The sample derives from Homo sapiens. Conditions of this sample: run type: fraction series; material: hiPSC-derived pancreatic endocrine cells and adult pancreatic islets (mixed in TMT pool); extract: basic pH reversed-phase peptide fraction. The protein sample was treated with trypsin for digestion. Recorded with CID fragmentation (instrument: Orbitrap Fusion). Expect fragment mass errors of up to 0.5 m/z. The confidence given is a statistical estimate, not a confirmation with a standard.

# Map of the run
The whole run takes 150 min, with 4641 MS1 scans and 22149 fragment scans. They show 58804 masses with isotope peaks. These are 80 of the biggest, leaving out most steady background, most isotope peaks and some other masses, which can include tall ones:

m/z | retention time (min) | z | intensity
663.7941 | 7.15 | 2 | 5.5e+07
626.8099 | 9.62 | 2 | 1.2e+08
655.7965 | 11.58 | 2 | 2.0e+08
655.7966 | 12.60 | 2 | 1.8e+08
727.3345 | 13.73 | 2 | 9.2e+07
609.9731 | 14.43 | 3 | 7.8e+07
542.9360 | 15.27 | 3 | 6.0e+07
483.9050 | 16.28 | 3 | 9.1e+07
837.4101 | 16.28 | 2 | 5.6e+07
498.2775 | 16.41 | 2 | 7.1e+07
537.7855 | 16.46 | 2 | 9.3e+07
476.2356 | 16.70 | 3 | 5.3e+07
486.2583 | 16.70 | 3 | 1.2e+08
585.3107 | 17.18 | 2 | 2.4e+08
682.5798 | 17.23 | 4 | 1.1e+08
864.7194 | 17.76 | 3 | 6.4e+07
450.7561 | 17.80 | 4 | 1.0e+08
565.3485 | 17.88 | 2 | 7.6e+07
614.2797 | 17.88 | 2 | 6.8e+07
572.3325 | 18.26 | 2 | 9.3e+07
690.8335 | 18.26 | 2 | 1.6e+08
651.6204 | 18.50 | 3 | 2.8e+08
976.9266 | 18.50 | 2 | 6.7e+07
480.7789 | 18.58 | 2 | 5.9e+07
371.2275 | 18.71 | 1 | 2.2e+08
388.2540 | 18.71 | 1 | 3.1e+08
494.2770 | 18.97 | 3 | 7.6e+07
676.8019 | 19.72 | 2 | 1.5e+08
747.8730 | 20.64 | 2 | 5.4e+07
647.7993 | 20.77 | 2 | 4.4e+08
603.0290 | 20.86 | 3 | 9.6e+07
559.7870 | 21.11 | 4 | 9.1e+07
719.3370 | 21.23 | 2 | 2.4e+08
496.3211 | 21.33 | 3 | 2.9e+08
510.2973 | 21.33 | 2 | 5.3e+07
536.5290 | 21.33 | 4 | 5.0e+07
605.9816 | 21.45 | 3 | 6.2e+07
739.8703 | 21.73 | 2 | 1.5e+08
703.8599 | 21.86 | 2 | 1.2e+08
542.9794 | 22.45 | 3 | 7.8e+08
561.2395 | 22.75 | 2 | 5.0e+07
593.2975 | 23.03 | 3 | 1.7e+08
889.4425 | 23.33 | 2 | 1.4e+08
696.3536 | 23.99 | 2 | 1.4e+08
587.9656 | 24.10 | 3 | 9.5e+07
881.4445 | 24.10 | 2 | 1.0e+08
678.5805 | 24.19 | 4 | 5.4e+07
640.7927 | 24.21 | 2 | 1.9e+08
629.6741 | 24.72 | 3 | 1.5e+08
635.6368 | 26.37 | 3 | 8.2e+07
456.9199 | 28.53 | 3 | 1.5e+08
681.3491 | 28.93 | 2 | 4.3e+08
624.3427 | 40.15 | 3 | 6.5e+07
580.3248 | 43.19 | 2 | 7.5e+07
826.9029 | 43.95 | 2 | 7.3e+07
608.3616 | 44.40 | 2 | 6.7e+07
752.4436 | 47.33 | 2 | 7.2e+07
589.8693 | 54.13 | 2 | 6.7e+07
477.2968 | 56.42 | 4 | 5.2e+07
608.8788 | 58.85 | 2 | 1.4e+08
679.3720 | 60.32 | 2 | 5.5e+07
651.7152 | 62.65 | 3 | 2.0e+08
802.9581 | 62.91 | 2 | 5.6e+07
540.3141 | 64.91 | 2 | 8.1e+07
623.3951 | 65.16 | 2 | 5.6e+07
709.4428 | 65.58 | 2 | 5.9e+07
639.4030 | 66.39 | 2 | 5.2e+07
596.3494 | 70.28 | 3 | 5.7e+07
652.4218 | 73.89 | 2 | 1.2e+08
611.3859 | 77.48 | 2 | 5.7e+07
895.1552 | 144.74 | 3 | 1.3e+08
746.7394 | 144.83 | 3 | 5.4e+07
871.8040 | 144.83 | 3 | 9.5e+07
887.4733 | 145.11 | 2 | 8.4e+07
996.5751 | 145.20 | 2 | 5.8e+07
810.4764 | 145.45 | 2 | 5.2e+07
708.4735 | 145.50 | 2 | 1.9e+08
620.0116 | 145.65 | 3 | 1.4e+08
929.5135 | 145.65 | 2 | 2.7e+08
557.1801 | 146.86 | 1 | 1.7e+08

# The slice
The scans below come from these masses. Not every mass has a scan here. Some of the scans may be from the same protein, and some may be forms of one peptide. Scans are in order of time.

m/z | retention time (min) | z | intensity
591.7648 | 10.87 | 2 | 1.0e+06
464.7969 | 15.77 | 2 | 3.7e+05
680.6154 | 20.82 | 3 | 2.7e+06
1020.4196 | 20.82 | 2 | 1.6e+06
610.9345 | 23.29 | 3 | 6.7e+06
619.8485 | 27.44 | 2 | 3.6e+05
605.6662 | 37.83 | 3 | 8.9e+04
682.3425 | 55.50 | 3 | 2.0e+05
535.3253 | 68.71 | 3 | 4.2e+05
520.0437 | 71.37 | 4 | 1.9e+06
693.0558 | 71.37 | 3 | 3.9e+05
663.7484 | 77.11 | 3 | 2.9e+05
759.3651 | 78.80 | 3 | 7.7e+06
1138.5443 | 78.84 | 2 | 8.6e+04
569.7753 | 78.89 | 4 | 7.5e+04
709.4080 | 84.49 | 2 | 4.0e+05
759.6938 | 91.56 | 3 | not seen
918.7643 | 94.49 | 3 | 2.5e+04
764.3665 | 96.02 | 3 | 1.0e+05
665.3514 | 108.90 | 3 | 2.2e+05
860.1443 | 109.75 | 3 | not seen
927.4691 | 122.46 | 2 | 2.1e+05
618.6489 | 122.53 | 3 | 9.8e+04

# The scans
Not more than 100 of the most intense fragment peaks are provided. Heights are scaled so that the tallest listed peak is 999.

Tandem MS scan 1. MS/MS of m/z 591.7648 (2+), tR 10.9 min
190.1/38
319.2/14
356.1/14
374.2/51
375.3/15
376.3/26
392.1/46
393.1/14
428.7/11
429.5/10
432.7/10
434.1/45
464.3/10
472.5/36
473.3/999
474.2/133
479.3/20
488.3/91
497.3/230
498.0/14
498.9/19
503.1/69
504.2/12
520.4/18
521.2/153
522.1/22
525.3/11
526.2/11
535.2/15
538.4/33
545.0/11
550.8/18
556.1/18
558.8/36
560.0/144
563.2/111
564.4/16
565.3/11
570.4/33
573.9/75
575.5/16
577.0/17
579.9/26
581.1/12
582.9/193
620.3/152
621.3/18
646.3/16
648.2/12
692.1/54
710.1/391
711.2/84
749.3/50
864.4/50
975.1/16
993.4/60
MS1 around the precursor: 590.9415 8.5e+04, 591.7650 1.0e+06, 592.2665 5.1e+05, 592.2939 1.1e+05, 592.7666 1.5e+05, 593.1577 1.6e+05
Peak annotations: y1 (376.3), y2 (473.3), y3 (620.3), y4 (749.3), y5 (864.4), y6 (993.4), y6++ (497.3), b1 (190.1), b3 (434.1), b4 (563.2), b5 (710.1), y6-H2O++ (488.3), b5-H2O (692.1), precursor-H2O++ (582.9), y2 isotope (474.2), b4 isotope (564.4), y3 isotope (621.3), b5 isotope (711.2)
Leading candidate: (ac)-M(ox)EDEM(ox)PK(tmt) 99%
From: Cytotoxic granule associated RNA binding protein TIA1 (TIA1, P31483)

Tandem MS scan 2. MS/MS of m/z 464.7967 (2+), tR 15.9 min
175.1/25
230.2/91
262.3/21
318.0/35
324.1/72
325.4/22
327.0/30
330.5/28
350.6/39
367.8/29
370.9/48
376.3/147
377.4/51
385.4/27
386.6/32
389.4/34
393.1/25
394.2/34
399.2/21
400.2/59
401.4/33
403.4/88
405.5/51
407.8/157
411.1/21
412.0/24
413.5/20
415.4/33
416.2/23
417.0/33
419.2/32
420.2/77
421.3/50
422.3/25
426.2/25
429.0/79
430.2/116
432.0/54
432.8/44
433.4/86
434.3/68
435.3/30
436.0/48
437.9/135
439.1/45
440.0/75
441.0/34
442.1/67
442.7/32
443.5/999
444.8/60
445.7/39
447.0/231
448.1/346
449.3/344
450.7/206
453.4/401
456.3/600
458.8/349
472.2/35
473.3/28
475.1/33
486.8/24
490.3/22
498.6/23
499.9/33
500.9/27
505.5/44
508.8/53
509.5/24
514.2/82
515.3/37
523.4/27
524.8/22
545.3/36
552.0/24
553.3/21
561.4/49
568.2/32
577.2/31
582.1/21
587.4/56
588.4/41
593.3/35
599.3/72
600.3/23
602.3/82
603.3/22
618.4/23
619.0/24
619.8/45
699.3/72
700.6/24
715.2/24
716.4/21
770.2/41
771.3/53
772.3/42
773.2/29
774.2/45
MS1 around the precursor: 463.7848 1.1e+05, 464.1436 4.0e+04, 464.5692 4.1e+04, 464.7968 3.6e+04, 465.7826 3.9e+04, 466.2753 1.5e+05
Peak annotations: nothing assigned
Leading candidate: no peptide assigned

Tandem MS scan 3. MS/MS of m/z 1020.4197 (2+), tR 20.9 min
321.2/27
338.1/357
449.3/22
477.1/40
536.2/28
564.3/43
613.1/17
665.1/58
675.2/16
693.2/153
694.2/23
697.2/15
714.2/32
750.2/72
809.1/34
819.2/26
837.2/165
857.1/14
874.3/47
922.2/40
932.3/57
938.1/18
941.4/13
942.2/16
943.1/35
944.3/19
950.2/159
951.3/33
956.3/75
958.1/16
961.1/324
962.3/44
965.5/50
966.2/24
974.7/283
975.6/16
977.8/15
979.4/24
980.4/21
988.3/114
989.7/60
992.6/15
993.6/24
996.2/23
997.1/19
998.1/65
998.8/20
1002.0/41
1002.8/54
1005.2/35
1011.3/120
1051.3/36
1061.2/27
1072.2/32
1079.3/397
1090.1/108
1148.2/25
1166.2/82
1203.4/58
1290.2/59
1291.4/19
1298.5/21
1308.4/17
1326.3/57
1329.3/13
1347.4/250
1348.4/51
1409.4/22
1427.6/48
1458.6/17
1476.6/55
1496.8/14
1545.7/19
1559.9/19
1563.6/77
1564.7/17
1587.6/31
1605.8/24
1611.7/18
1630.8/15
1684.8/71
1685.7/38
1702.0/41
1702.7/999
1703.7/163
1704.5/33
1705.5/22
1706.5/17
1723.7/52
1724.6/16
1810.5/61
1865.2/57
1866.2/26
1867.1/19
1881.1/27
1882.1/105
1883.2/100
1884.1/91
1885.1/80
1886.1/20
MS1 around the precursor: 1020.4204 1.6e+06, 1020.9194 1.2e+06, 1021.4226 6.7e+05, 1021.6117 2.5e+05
Peak annotations: y2 (338.1), y4 (613.1), y5 (714.2), y6 (874.3), y7 (961.1), y8 (1090.1), y9 (1203.4), y10 (1290.2), y11 (1347.4), y12 (1476.6), y13 (1563.6), y14 (1723.7), b2 (477.1), b3 (564.3), b4 (693.2), b5 (750.2), b6 (837.2), b7 (950.2), b8 (1079.3), b9 (1166.2), b10 (1326.3), b11 (1427.6), b12 (1587.6), b13 (1702.7), y7-H2O (943.1), y8-H2O (1072.2), b6-H2O (819.2), b7-H2O (932.3), b11-H2O (1409.4), a3 (536.2), a10 (1298.5), precursor-H2O++ (1011.3), b4 isotope (694.2), b7 isotope (951.3), y7 isotope (962.3), y10 isotope (1291.4), y11 isotope (1348.4), y13 isotope (1564.7), b13 isotope (1703.7), y14 isotope (1724.6)
Leading candidate: (tmt)-SC(cam)SEGSIESC(cam)TC(cam)DYR 99%
From: Proto-oncogene Wnt-1 (WNT1, P04628)

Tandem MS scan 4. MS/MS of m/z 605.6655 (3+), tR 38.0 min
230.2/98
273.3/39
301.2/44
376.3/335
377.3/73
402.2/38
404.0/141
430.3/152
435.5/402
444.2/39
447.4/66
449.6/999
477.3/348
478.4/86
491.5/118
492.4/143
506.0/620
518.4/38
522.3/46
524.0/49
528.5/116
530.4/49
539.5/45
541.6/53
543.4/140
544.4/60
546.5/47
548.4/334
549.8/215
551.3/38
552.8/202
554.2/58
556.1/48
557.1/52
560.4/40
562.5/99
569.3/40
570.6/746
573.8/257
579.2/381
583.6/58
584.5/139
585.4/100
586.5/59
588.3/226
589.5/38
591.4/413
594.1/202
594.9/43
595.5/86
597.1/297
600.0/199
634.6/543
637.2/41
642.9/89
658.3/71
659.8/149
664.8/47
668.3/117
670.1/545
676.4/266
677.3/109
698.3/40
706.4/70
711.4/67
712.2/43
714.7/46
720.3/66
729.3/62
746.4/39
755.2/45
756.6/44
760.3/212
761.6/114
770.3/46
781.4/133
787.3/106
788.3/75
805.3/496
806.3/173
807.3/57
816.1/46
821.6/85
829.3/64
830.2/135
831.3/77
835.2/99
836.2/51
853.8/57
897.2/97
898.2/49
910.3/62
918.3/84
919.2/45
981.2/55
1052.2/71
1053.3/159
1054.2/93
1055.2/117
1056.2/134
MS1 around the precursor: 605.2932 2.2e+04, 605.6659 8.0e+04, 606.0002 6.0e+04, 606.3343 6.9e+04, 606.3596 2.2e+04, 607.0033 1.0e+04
Peak annotations: y1 (376.3), y2 (477.3), y3 (548.4), y4 (676.4), y5 (805.3), y7++ (528.5), b2 (430.3), b3 (543.4), b5 (760.3), b6++ (449.6), b7++ (506.0), b8++ (570.6), b9++ (634.6), b10++ (670.1), a2 (402.2), y1 isotope (377.3), y2 isotope (478.4), b3 isotope (544.4), y4 isotope (677.3), y5 isotope (806.3)
Leading candidate: (tmt)-EALGC(cam)HIEQATK(tmt) 99%
From: Speckle targeted PIP5K1A-regulated poly(A) polymerase (TUT1, Q9H6E5)

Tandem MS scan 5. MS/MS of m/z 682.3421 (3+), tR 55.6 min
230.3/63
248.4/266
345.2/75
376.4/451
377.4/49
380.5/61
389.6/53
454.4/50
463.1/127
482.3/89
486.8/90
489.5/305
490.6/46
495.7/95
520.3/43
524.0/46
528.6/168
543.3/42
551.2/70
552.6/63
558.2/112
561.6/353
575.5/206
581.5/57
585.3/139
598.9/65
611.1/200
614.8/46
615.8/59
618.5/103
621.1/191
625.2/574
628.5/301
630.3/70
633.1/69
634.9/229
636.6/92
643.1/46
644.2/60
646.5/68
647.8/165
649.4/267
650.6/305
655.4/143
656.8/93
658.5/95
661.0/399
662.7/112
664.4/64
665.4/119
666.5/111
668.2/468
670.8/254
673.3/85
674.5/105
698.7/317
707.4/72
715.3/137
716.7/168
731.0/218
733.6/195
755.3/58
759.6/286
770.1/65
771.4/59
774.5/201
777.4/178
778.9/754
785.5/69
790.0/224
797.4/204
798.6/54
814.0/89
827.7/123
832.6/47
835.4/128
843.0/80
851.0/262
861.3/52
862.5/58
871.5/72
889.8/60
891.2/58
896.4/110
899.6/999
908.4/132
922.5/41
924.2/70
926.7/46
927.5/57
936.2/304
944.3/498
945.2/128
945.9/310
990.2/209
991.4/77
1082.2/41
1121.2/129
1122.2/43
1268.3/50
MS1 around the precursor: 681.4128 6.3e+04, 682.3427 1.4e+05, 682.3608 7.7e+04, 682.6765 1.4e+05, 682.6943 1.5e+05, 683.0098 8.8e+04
Peak annotations: y1 (376.4), y2 (489.5), y3 (649.4), y4 (777.4), y5++ (463.1), y6++ (528.6), y8++ (636.6), b5 (774.5), b7++ (495.7), b8++ (561.6), b9++ (634.9), b10++ (698.7), b11++ (778.9), b12++ (835.4), y4-H2O (759.6), b7-H2O++ (486.8), y1 isotope (377.4), y2 isotope (490.6)
Leading candidate: (tmt)-TVNTESEMM(ox)QC(cam)LK(tmt) 75%; (tmt)-TVNTESEM(ox)MQC(cam)LK(tmt) 15%
From: Kinesin-like protein KIF21A (KIF21A, Q7Z4S6)

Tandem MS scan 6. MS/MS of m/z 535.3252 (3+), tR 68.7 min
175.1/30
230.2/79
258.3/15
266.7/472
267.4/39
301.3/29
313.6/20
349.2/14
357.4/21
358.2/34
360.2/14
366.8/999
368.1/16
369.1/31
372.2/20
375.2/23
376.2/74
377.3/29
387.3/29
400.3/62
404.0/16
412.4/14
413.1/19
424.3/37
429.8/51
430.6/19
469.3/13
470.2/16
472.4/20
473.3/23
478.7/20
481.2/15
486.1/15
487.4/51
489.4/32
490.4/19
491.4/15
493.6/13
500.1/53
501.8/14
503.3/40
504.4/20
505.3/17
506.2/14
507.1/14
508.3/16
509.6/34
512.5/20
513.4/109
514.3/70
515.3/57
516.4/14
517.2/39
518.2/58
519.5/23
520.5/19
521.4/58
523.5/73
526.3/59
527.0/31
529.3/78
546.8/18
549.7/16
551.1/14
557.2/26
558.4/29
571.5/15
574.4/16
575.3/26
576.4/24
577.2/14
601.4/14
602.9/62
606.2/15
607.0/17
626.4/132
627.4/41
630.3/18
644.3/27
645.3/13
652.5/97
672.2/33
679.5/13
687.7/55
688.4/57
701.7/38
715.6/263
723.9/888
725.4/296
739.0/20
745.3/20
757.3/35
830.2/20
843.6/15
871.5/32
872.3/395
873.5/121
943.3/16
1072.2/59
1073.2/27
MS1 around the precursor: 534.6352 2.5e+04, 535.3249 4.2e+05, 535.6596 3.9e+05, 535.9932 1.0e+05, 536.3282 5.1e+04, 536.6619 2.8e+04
Peak annotations: y1 (175.1), y2++ (266.7), y4++ (366.8), y5++ (424.3), y8++ (602.9), y9++ (652.5), b1 (301.3), b2 (400.3), b3 (513.4), b4 (626.4), b6 (872.3), b9++ (715.6), b4 isotope (627.4)
Leading candidate: (tmt)-AVLLMDAEK(tmt)R 99%
From: E3 ubiquitin-protein ligase NEDD4-like (NEDD4L, Q96PU5)

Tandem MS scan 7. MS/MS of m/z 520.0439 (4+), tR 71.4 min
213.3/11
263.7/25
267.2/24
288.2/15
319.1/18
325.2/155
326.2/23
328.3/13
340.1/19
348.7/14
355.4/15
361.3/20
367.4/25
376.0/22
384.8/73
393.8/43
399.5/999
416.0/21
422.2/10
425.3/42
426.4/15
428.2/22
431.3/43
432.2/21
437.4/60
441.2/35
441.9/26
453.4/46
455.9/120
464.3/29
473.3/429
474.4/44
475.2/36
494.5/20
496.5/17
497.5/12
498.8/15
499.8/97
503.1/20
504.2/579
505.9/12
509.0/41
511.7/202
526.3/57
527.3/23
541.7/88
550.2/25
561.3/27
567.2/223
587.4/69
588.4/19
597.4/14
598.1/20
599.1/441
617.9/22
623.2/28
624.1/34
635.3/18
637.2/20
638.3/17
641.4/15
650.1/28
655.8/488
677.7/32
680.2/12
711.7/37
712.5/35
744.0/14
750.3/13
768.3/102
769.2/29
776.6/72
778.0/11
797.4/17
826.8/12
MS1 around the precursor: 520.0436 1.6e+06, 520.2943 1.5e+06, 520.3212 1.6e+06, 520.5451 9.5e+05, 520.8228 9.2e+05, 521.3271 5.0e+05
Peak annotations: y3 (425.3), y4 (526.3), y6 (768.3), y6++ (384.8), b2 (464.3), b3 (561.3), b5++ (541.7), b6++ (599.1), b7++ (655.8), b9++ (776.6), y3 isotope (426.4), y4 isotope (527.3), y6 isotope (769.2)
Leading candidate: (tmt)-M(ox)SPYK(tmt)DILETHLR 99%
From: DNA-dependent protein kinase catalytic subunit (PRKDC, P78527)

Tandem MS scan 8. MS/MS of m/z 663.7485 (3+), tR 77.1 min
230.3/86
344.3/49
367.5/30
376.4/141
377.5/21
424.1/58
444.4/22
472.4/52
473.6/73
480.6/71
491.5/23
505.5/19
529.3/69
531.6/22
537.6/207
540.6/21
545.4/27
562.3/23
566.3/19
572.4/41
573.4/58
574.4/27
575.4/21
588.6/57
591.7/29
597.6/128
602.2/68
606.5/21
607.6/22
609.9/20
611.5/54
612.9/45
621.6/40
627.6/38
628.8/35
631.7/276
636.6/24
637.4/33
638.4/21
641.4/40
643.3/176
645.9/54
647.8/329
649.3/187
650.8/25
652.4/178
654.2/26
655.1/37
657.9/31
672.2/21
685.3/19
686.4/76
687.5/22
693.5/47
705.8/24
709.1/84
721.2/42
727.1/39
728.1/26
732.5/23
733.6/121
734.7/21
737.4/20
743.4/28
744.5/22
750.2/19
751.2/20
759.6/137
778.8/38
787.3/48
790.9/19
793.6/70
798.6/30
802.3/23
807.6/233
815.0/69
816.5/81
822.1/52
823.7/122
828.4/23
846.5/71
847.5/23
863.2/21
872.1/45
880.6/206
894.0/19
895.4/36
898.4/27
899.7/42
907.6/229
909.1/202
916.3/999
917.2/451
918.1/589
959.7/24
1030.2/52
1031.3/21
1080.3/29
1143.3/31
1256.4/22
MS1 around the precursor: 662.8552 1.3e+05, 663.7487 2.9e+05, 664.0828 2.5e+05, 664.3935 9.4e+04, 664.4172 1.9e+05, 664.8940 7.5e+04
Peak annotations: y1 (376.4), y2 (733.6), y4 (959.7), y5++ (537.6), y7++ (652.4), y8++ (709.1), y9++ (759.6), y10++ (823.7), b1 (344.3), b2 (472.4), b3 (573.4), b4 (686.4), b5 (787.3), b6 (916.3), b10++ (807.6), a2 (444.4), y1 isotope (377.5), b3 isotope (574.4), b4 isotope (687.5), y2 isotope (734.7), b6 isotope (917.2)
Leading candidate: (tmt)-NQTLTENLLK(tmt)K(tmt) 99%
From: Early endosome antigen 1 (EEA1, Q15075)

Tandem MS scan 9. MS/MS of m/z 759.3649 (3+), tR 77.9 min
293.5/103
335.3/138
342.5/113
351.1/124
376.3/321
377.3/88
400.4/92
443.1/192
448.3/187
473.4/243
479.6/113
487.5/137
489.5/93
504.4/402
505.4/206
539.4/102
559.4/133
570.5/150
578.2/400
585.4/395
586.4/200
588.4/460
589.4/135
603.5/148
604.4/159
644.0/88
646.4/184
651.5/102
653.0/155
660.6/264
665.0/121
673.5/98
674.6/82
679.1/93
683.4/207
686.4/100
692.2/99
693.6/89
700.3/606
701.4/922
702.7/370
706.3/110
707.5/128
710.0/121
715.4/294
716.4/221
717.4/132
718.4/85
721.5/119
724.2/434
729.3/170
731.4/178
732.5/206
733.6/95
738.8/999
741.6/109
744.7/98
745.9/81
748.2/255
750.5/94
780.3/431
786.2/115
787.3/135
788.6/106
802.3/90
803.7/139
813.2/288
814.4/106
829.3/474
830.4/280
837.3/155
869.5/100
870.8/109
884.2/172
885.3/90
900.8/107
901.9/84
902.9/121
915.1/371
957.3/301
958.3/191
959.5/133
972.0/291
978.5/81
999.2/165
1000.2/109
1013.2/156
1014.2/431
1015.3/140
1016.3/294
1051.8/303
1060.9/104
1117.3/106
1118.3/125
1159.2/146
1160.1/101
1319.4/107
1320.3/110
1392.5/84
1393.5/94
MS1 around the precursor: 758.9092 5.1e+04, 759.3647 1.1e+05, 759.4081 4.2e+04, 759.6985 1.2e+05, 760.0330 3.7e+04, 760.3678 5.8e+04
Peak annotations: y2 (335.3), y3 (448.3), y4 (585.4), y5 (700.3), y7 (884.2), y10 (1319.4), y11++ (724.2), b4 (588.4), b5 (701.4), b6 (829.3), b7 (957.3), b8++ (559.4), b10 (1392.5), b11++ (732.5), b14++ (915.1), b16++ (1051.8), y4 isotope (586.4), b4 isotope (589.4), b6 isotope (830.4), y7 isotope (885.3), b7 isotope (958.3), y10 isotope (1320.3)
Leading candidate: (tmt)-SLGTIQQC(cam)C(cam)DAIDHLC(cam)R 99%
From: DNA-dependent protein kinase catalytic subunit (PRKDC, P78527)

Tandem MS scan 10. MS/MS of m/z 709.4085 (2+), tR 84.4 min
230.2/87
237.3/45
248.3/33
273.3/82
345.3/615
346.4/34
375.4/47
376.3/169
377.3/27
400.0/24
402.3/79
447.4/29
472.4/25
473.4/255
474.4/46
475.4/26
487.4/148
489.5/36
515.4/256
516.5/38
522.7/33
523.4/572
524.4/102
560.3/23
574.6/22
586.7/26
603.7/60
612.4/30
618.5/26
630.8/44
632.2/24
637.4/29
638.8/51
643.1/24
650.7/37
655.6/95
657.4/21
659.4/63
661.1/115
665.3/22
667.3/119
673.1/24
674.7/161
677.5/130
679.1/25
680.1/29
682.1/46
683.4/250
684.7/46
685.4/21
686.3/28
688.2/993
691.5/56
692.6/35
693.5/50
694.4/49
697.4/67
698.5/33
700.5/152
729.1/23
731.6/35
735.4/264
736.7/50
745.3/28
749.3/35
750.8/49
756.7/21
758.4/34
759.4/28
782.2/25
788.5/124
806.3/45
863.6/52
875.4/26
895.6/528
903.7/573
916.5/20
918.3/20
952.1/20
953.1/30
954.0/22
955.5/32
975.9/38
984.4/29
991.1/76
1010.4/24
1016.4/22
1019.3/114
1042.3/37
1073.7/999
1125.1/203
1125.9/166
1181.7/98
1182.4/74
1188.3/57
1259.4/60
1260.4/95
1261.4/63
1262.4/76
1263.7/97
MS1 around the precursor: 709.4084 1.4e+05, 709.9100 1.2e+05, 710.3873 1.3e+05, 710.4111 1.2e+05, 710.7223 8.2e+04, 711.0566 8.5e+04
Peak annotations: y1 (376.3), y2 (523.4), y4 (735.4), y6 (903.7), y8 (1073.7), b1 (345.3), b2 (402.3), b3 (515.4), b4 (612.4), b5 (683.4), b7 (895.6), y5-H2O (788.5), a3 (487.4), precursor-H2O++ (700.5), y1 isotope (377.3), b3 isotope (516.5), y2 isotope (524.4)
Leading candidate: (tmt)-N(deam)GLPAPDFK(tmt) 99%
From: Kinesin-like protein KIF21A (KIF21A, Q7Z4S6)

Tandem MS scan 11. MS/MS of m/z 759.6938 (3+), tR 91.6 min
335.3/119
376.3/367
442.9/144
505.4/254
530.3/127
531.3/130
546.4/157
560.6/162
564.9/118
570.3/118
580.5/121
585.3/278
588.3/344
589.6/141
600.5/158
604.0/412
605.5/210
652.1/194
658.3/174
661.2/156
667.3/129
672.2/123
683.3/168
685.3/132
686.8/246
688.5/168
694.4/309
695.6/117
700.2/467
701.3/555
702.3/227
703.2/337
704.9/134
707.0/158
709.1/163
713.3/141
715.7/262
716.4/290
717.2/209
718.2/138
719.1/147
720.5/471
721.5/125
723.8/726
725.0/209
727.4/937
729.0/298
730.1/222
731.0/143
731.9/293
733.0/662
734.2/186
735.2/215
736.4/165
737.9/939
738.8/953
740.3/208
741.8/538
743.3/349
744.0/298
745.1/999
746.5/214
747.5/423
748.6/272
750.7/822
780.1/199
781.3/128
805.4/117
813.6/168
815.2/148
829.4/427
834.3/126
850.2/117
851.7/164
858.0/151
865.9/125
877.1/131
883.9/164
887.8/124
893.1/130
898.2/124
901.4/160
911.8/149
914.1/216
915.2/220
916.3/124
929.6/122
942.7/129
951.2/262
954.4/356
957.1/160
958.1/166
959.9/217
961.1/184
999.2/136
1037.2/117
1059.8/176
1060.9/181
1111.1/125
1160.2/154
Relative to scan 9, the neutral mass is about 0.99 Da heavier. Recurring here: scan 9's b4, b5, b6, y4 and y5.
Peak annotations: y4 (585.3), y5 (700.2), y11++ (725.0), b4 (588.3), b5 (701.3), b6 (829.4), b11++ (733.0), b4-H2O (570.3), b11-H2O++ (723.8), b5 isotope (702.3)
Leading candidate: (tmt)-SLGTIQQ(deam)C(cam)C(cam)DAIDHLC(cam)R 80%
From: DNA-dependent protein kinase catalytic subunit (PRKDC, P78527), if the peptide is right

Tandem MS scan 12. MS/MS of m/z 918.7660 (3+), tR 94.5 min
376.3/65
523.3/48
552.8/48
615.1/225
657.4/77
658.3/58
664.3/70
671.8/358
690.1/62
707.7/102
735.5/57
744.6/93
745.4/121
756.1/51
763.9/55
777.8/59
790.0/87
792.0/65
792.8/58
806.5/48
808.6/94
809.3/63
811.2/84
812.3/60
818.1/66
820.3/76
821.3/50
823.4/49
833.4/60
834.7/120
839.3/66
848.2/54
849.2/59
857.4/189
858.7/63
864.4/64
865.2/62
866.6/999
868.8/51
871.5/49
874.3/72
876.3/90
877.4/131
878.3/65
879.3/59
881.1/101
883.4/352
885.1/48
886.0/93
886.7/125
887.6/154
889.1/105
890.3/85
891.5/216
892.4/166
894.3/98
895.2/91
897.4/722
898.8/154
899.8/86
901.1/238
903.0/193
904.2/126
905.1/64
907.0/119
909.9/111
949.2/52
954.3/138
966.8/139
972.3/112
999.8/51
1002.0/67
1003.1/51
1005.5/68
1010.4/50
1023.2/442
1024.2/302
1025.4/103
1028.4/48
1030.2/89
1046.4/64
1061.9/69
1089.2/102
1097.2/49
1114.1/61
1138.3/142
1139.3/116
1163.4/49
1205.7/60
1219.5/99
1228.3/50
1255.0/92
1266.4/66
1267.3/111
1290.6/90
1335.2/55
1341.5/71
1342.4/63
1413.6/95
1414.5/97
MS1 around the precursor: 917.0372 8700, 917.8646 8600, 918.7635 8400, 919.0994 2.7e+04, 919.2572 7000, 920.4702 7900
Peak annotations: y6 (664.3), y7 (811.2), y9 (1023.2), y10 (1138.3), y11 (1266.4), y12 (1413.6), y12++ (707.7), y13++ (763.9), y15++ (901.1), b3 (523.3), b6 (839.3), b7 (954.3), b9 (1228.3), b10 (1341.5), b10++ (671.8), b11++ (744.6), b12++ (808.6), b13++ (866.6), b15++ (972.3), b17++ (1089.2), b19++ (1219.5), b20++ (1255.0), b21++ (1290.6), y9 isotope (1024.2), y10 isotope (1139.3), b10 isotope (1342.4), y12 isotope (1414.5)
Leading candidate: (tmt)-HGVSQTDC(cam)NIM(ox)QDPDFSFLAAR 99%
From: Chromodomain-helicase-DNA-binding protein 8 (CHD8, Q9HCK8)

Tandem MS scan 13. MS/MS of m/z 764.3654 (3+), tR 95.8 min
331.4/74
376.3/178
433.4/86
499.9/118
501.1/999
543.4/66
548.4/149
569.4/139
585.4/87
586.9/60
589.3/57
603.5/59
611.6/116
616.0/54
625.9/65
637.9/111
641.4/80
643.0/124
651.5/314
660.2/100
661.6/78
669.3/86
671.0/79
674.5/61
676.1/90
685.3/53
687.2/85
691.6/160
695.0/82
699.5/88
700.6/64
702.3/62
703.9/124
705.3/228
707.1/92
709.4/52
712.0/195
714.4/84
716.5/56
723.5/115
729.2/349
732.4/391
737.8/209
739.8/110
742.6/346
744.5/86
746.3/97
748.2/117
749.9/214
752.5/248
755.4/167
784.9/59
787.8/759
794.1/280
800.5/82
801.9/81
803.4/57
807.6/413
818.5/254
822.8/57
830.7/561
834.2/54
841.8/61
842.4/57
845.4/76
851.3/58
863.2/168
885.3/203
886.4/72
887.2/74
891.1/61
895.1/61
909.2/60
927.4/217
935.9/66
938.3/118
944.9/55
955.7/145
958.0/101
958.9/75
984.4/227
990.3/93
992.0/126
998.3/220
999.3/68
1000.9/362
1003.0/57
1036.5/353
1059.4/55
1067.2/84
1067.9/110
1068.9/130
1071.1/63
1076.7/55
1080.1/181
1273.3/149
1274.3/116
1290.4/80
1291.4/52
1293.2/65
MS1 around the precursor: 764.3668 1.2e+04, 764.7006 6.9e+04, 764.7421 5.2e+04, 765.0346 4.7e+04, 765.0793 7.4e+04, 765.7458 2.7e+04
Peak annotations: y7 (705.3), y8 (818.5), y10 (990.3), b3 (585.4), b6 (885.3), b7 (998.3), b10++ (651.5), b12++ (737.8), b13++ (794.1), b17++ (1000.9), b18++ (1036.5), b19++ (1080.1), y5-H2O (501.1), y7-H2O (687.2), b17-H2O++ (992.0), b6 isotope (886.4), b7 isotope (999.3)
Leading candidate: (tmt)-NLQDGQISDTGDLGEDIASN 90%
From: Kinesin-like protein KIF21A (KIF21A, Q7Z4S6)

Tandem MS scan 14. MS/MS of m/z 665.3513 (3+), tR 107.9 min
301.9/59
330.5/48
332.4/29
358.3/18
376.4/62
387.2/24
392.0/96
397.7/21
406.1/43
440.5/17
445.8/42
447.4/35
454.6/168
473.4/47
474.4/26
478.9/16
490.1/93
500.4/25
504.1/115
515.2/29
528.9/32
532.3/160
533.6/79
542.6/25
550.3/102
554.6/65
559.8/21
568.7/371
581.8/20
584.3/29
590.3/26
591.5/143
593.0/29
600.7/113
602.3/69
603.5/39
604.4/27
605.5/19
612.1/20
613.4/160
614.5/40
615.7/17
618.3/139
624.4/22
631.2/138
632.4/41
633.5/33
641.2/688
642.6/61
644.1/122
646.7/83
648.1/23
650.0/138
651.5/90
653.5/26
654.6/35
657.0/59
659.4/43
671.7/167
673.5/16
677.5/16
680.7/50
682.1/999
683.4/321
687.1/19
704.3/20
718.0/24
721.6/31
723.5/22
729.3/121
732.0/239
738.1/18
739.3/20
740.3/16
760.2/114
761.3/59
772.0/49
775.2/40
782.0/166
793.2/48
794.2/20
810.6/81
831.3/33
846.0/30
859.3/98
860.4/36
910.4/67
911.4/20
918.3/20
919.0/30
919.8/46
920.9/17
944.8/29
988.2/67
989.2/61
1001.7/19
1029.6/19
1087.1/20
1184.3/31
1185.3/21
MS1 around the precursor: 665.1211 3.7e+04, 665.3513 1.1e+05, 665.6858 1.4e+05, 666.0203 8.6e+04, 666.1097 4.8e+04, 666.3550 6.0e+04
Peak annotations: y5 (631.2), y6 (760.2), y7 (859.3), b5++ (454.6), b6++ (504.1), b7++ (568.7), b8++ (618.3), b9++ (682.1), b10++ (732.0), b12++ (846.0), b13++ (910.4), y4 or b2-NH3 (532.3), y5 isotope (632.4), y6 isotope (761.3), y7 isotope (860.4)
Leading candidate: (tmt)-RYNFPVEVEVPMER 99%
From: DNA-dependent protein kinase catalytic subunit (PRKDC, P78527)

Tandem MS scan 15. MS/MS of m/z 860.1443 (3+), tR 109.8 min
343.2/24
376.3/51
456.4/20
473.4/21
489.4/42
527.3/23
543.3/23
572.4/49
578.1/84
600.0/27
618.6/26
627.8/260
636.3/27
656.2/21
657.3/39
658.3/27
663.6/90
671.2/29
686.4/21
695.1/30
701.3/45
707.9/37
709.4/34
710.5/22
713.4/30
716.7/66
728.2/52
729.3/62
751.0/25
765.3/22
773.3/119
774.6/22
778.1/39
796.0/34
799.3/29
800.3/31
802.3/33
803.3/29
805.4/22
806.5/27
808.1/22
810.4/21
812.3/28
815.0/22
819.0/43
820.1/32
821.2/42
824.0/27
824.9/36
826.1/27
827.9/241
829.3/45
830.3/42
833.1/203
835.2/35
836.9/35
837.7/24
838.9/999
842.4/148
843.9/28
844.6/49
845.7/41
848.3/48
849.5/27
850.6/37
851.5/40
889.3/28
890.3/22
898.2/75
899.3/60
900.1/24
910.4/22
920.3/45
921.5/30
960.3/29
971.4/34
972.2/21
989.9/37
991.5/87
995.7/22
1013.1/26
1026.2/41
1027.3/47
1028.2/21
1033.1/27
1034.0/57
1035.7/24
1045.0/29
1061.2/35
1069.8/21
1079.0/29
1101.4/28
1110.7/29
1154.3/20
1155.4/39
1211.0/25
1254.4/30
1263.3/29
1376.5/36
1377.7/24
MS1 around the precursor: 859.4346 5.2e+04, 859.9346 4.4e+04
Peak annotations: y1 (376.3), y3 (636.3), y4 (773.3), b4 (701.3), b5 (802.3)
Leading candidate: (tmt)-QTEITSATQNQLLFHM(ox)LK(tmt) selected as M+1 90%
From: Kinesin-like protein KIF21A (KIF21A, Q7Z4S6)

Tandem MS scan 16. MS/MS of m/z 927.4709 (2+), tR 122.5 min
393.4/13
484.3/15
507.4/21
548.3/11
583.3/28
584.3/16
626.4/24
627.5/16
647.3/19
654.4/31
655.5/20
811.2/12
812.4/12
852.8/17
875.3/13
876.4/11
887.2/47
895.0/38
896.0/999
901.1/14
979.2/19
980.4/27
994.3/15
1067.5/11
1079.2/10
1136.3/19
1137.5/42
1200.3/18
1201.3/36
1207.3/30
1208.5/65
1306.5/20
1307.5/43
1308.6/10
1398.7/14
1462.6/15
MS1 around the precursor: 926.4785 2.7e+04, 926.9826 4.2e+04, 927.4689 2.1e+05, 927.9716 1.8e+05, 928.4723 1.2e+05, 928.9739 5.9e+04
Peak annotations: b3 (654.4), b8 (1207.3), b9 (1306.5), a3 (626.4)
Leading candidate: (tmt)-YNFPVEVEVPM(ox)ER 90%
From: DNA-dependent protein kinase catalytic subunit (PRKDC, P78527)

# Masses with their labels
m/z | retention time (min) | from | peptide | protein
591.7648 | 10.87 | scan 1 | (ac)-M(ox)EDEM(ox)PK(tmt) | TIA1
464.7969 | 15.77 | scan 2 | unlabelled | -
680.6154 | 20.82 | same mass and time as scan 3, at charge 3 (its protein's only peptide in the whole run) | (tmt)-SC(cam)SEGSIESC(cam)TC(cam)DYR | WNT1 (rests on one peptide)
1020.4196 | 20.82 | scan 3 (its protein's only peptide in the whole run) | (tmt)-SC(cam)SEGSIESC(cam)TC(cam)DYR | WNT1 (rests on one peptide)
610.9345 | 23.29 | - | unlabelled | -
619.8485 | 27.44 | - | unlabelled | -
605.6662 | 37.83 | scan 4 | (tmt)-EALGC(cam)HIEQATK(tmt) | TUT1
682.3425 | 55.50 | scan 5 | (tmt)-TVNTESEMM(ox)QC(cam)LK(tmt) (site uncertain) | KIF21A
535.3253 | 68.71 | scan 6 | (tmt)-AVLLMDAEK(tmt)R | NEDD4L
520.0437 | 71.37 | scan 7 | (tmt)-M(ox)SPYK(tmt)DILETHLR | PRKDC
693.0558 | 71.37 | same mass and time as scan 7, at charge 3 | (tmt)-M(ox)SPYK(tmt)DILETHLR | PRKDC
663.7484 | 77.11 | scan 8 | (tmt)-NQTLTENLLK(tmt)K(tmt) | EEA1
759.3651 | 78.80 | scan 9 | (tmt)-SLGTIQQC(cam)C(cam)DAIDHLC(cam)R | PRKDC
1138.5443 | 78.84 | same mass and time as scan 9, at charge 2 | (tmt)-SLGTIQQC(cam)C(cam)DAIDHLC(cam)R | PRKDC
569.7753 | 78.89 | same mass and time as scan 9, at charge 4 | (tmt)-SLGTIQQC(cam)C(cam)DAIDHLC(cam)R | PRKDC
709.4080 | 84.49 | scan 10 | (tmt)-N(deam)GLPAPDFK(tmt) | KIF21A
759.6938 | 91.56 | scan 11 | (tmt)-SLGTIQQ(deam)C(cam)C(cam)DAIDHLC(cam)R (uncertain) | PRKDC, if the peptide is right
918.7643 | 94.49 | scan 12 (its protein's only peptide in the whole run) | (tmt)-HGVSQTDC(cam)NIM(ox)QDPDFSFLAAR | CHD8 (rests on one peptide)
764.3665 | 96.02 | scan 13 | (tmt)-NLQDGQISDTGDLGEDIASN | KIF21A
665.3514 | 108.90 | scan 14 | (tmt)-RYNFPVEVEVPMER | PRKDC
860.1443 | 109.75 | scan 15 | (tmt)-QTEITSATQNQLLFHM(ox)LK(tmt) selected as M+1 | KIF21A
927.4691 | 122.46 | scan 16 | (tmt)-YNFPVEVEVPM(ox)ER | PRKDC
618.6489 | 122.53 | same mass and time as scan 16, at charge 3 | (tmt)-YNFPVEVEVPM(ox)ER | PRKDC

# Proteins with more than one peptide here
- Scans 5, 10, 13 and 15: 4 peptides of Kinesin-like protein KIF21A (KIF21A, Q7Z4S6). These scans cover residues 135-143, 194-206, 1071-1088 and 1655-1674 of its 1674 residues.
- Scans 7, 9, 14 and 16: 4 peptides of DNA-dependent protein kinase catalytic subunit (PRKDC, P78527). These scans cover residues 1120-1136, 1408-1420 and 1987-2000 of its 4128 residues. Scan 11 may belong here too.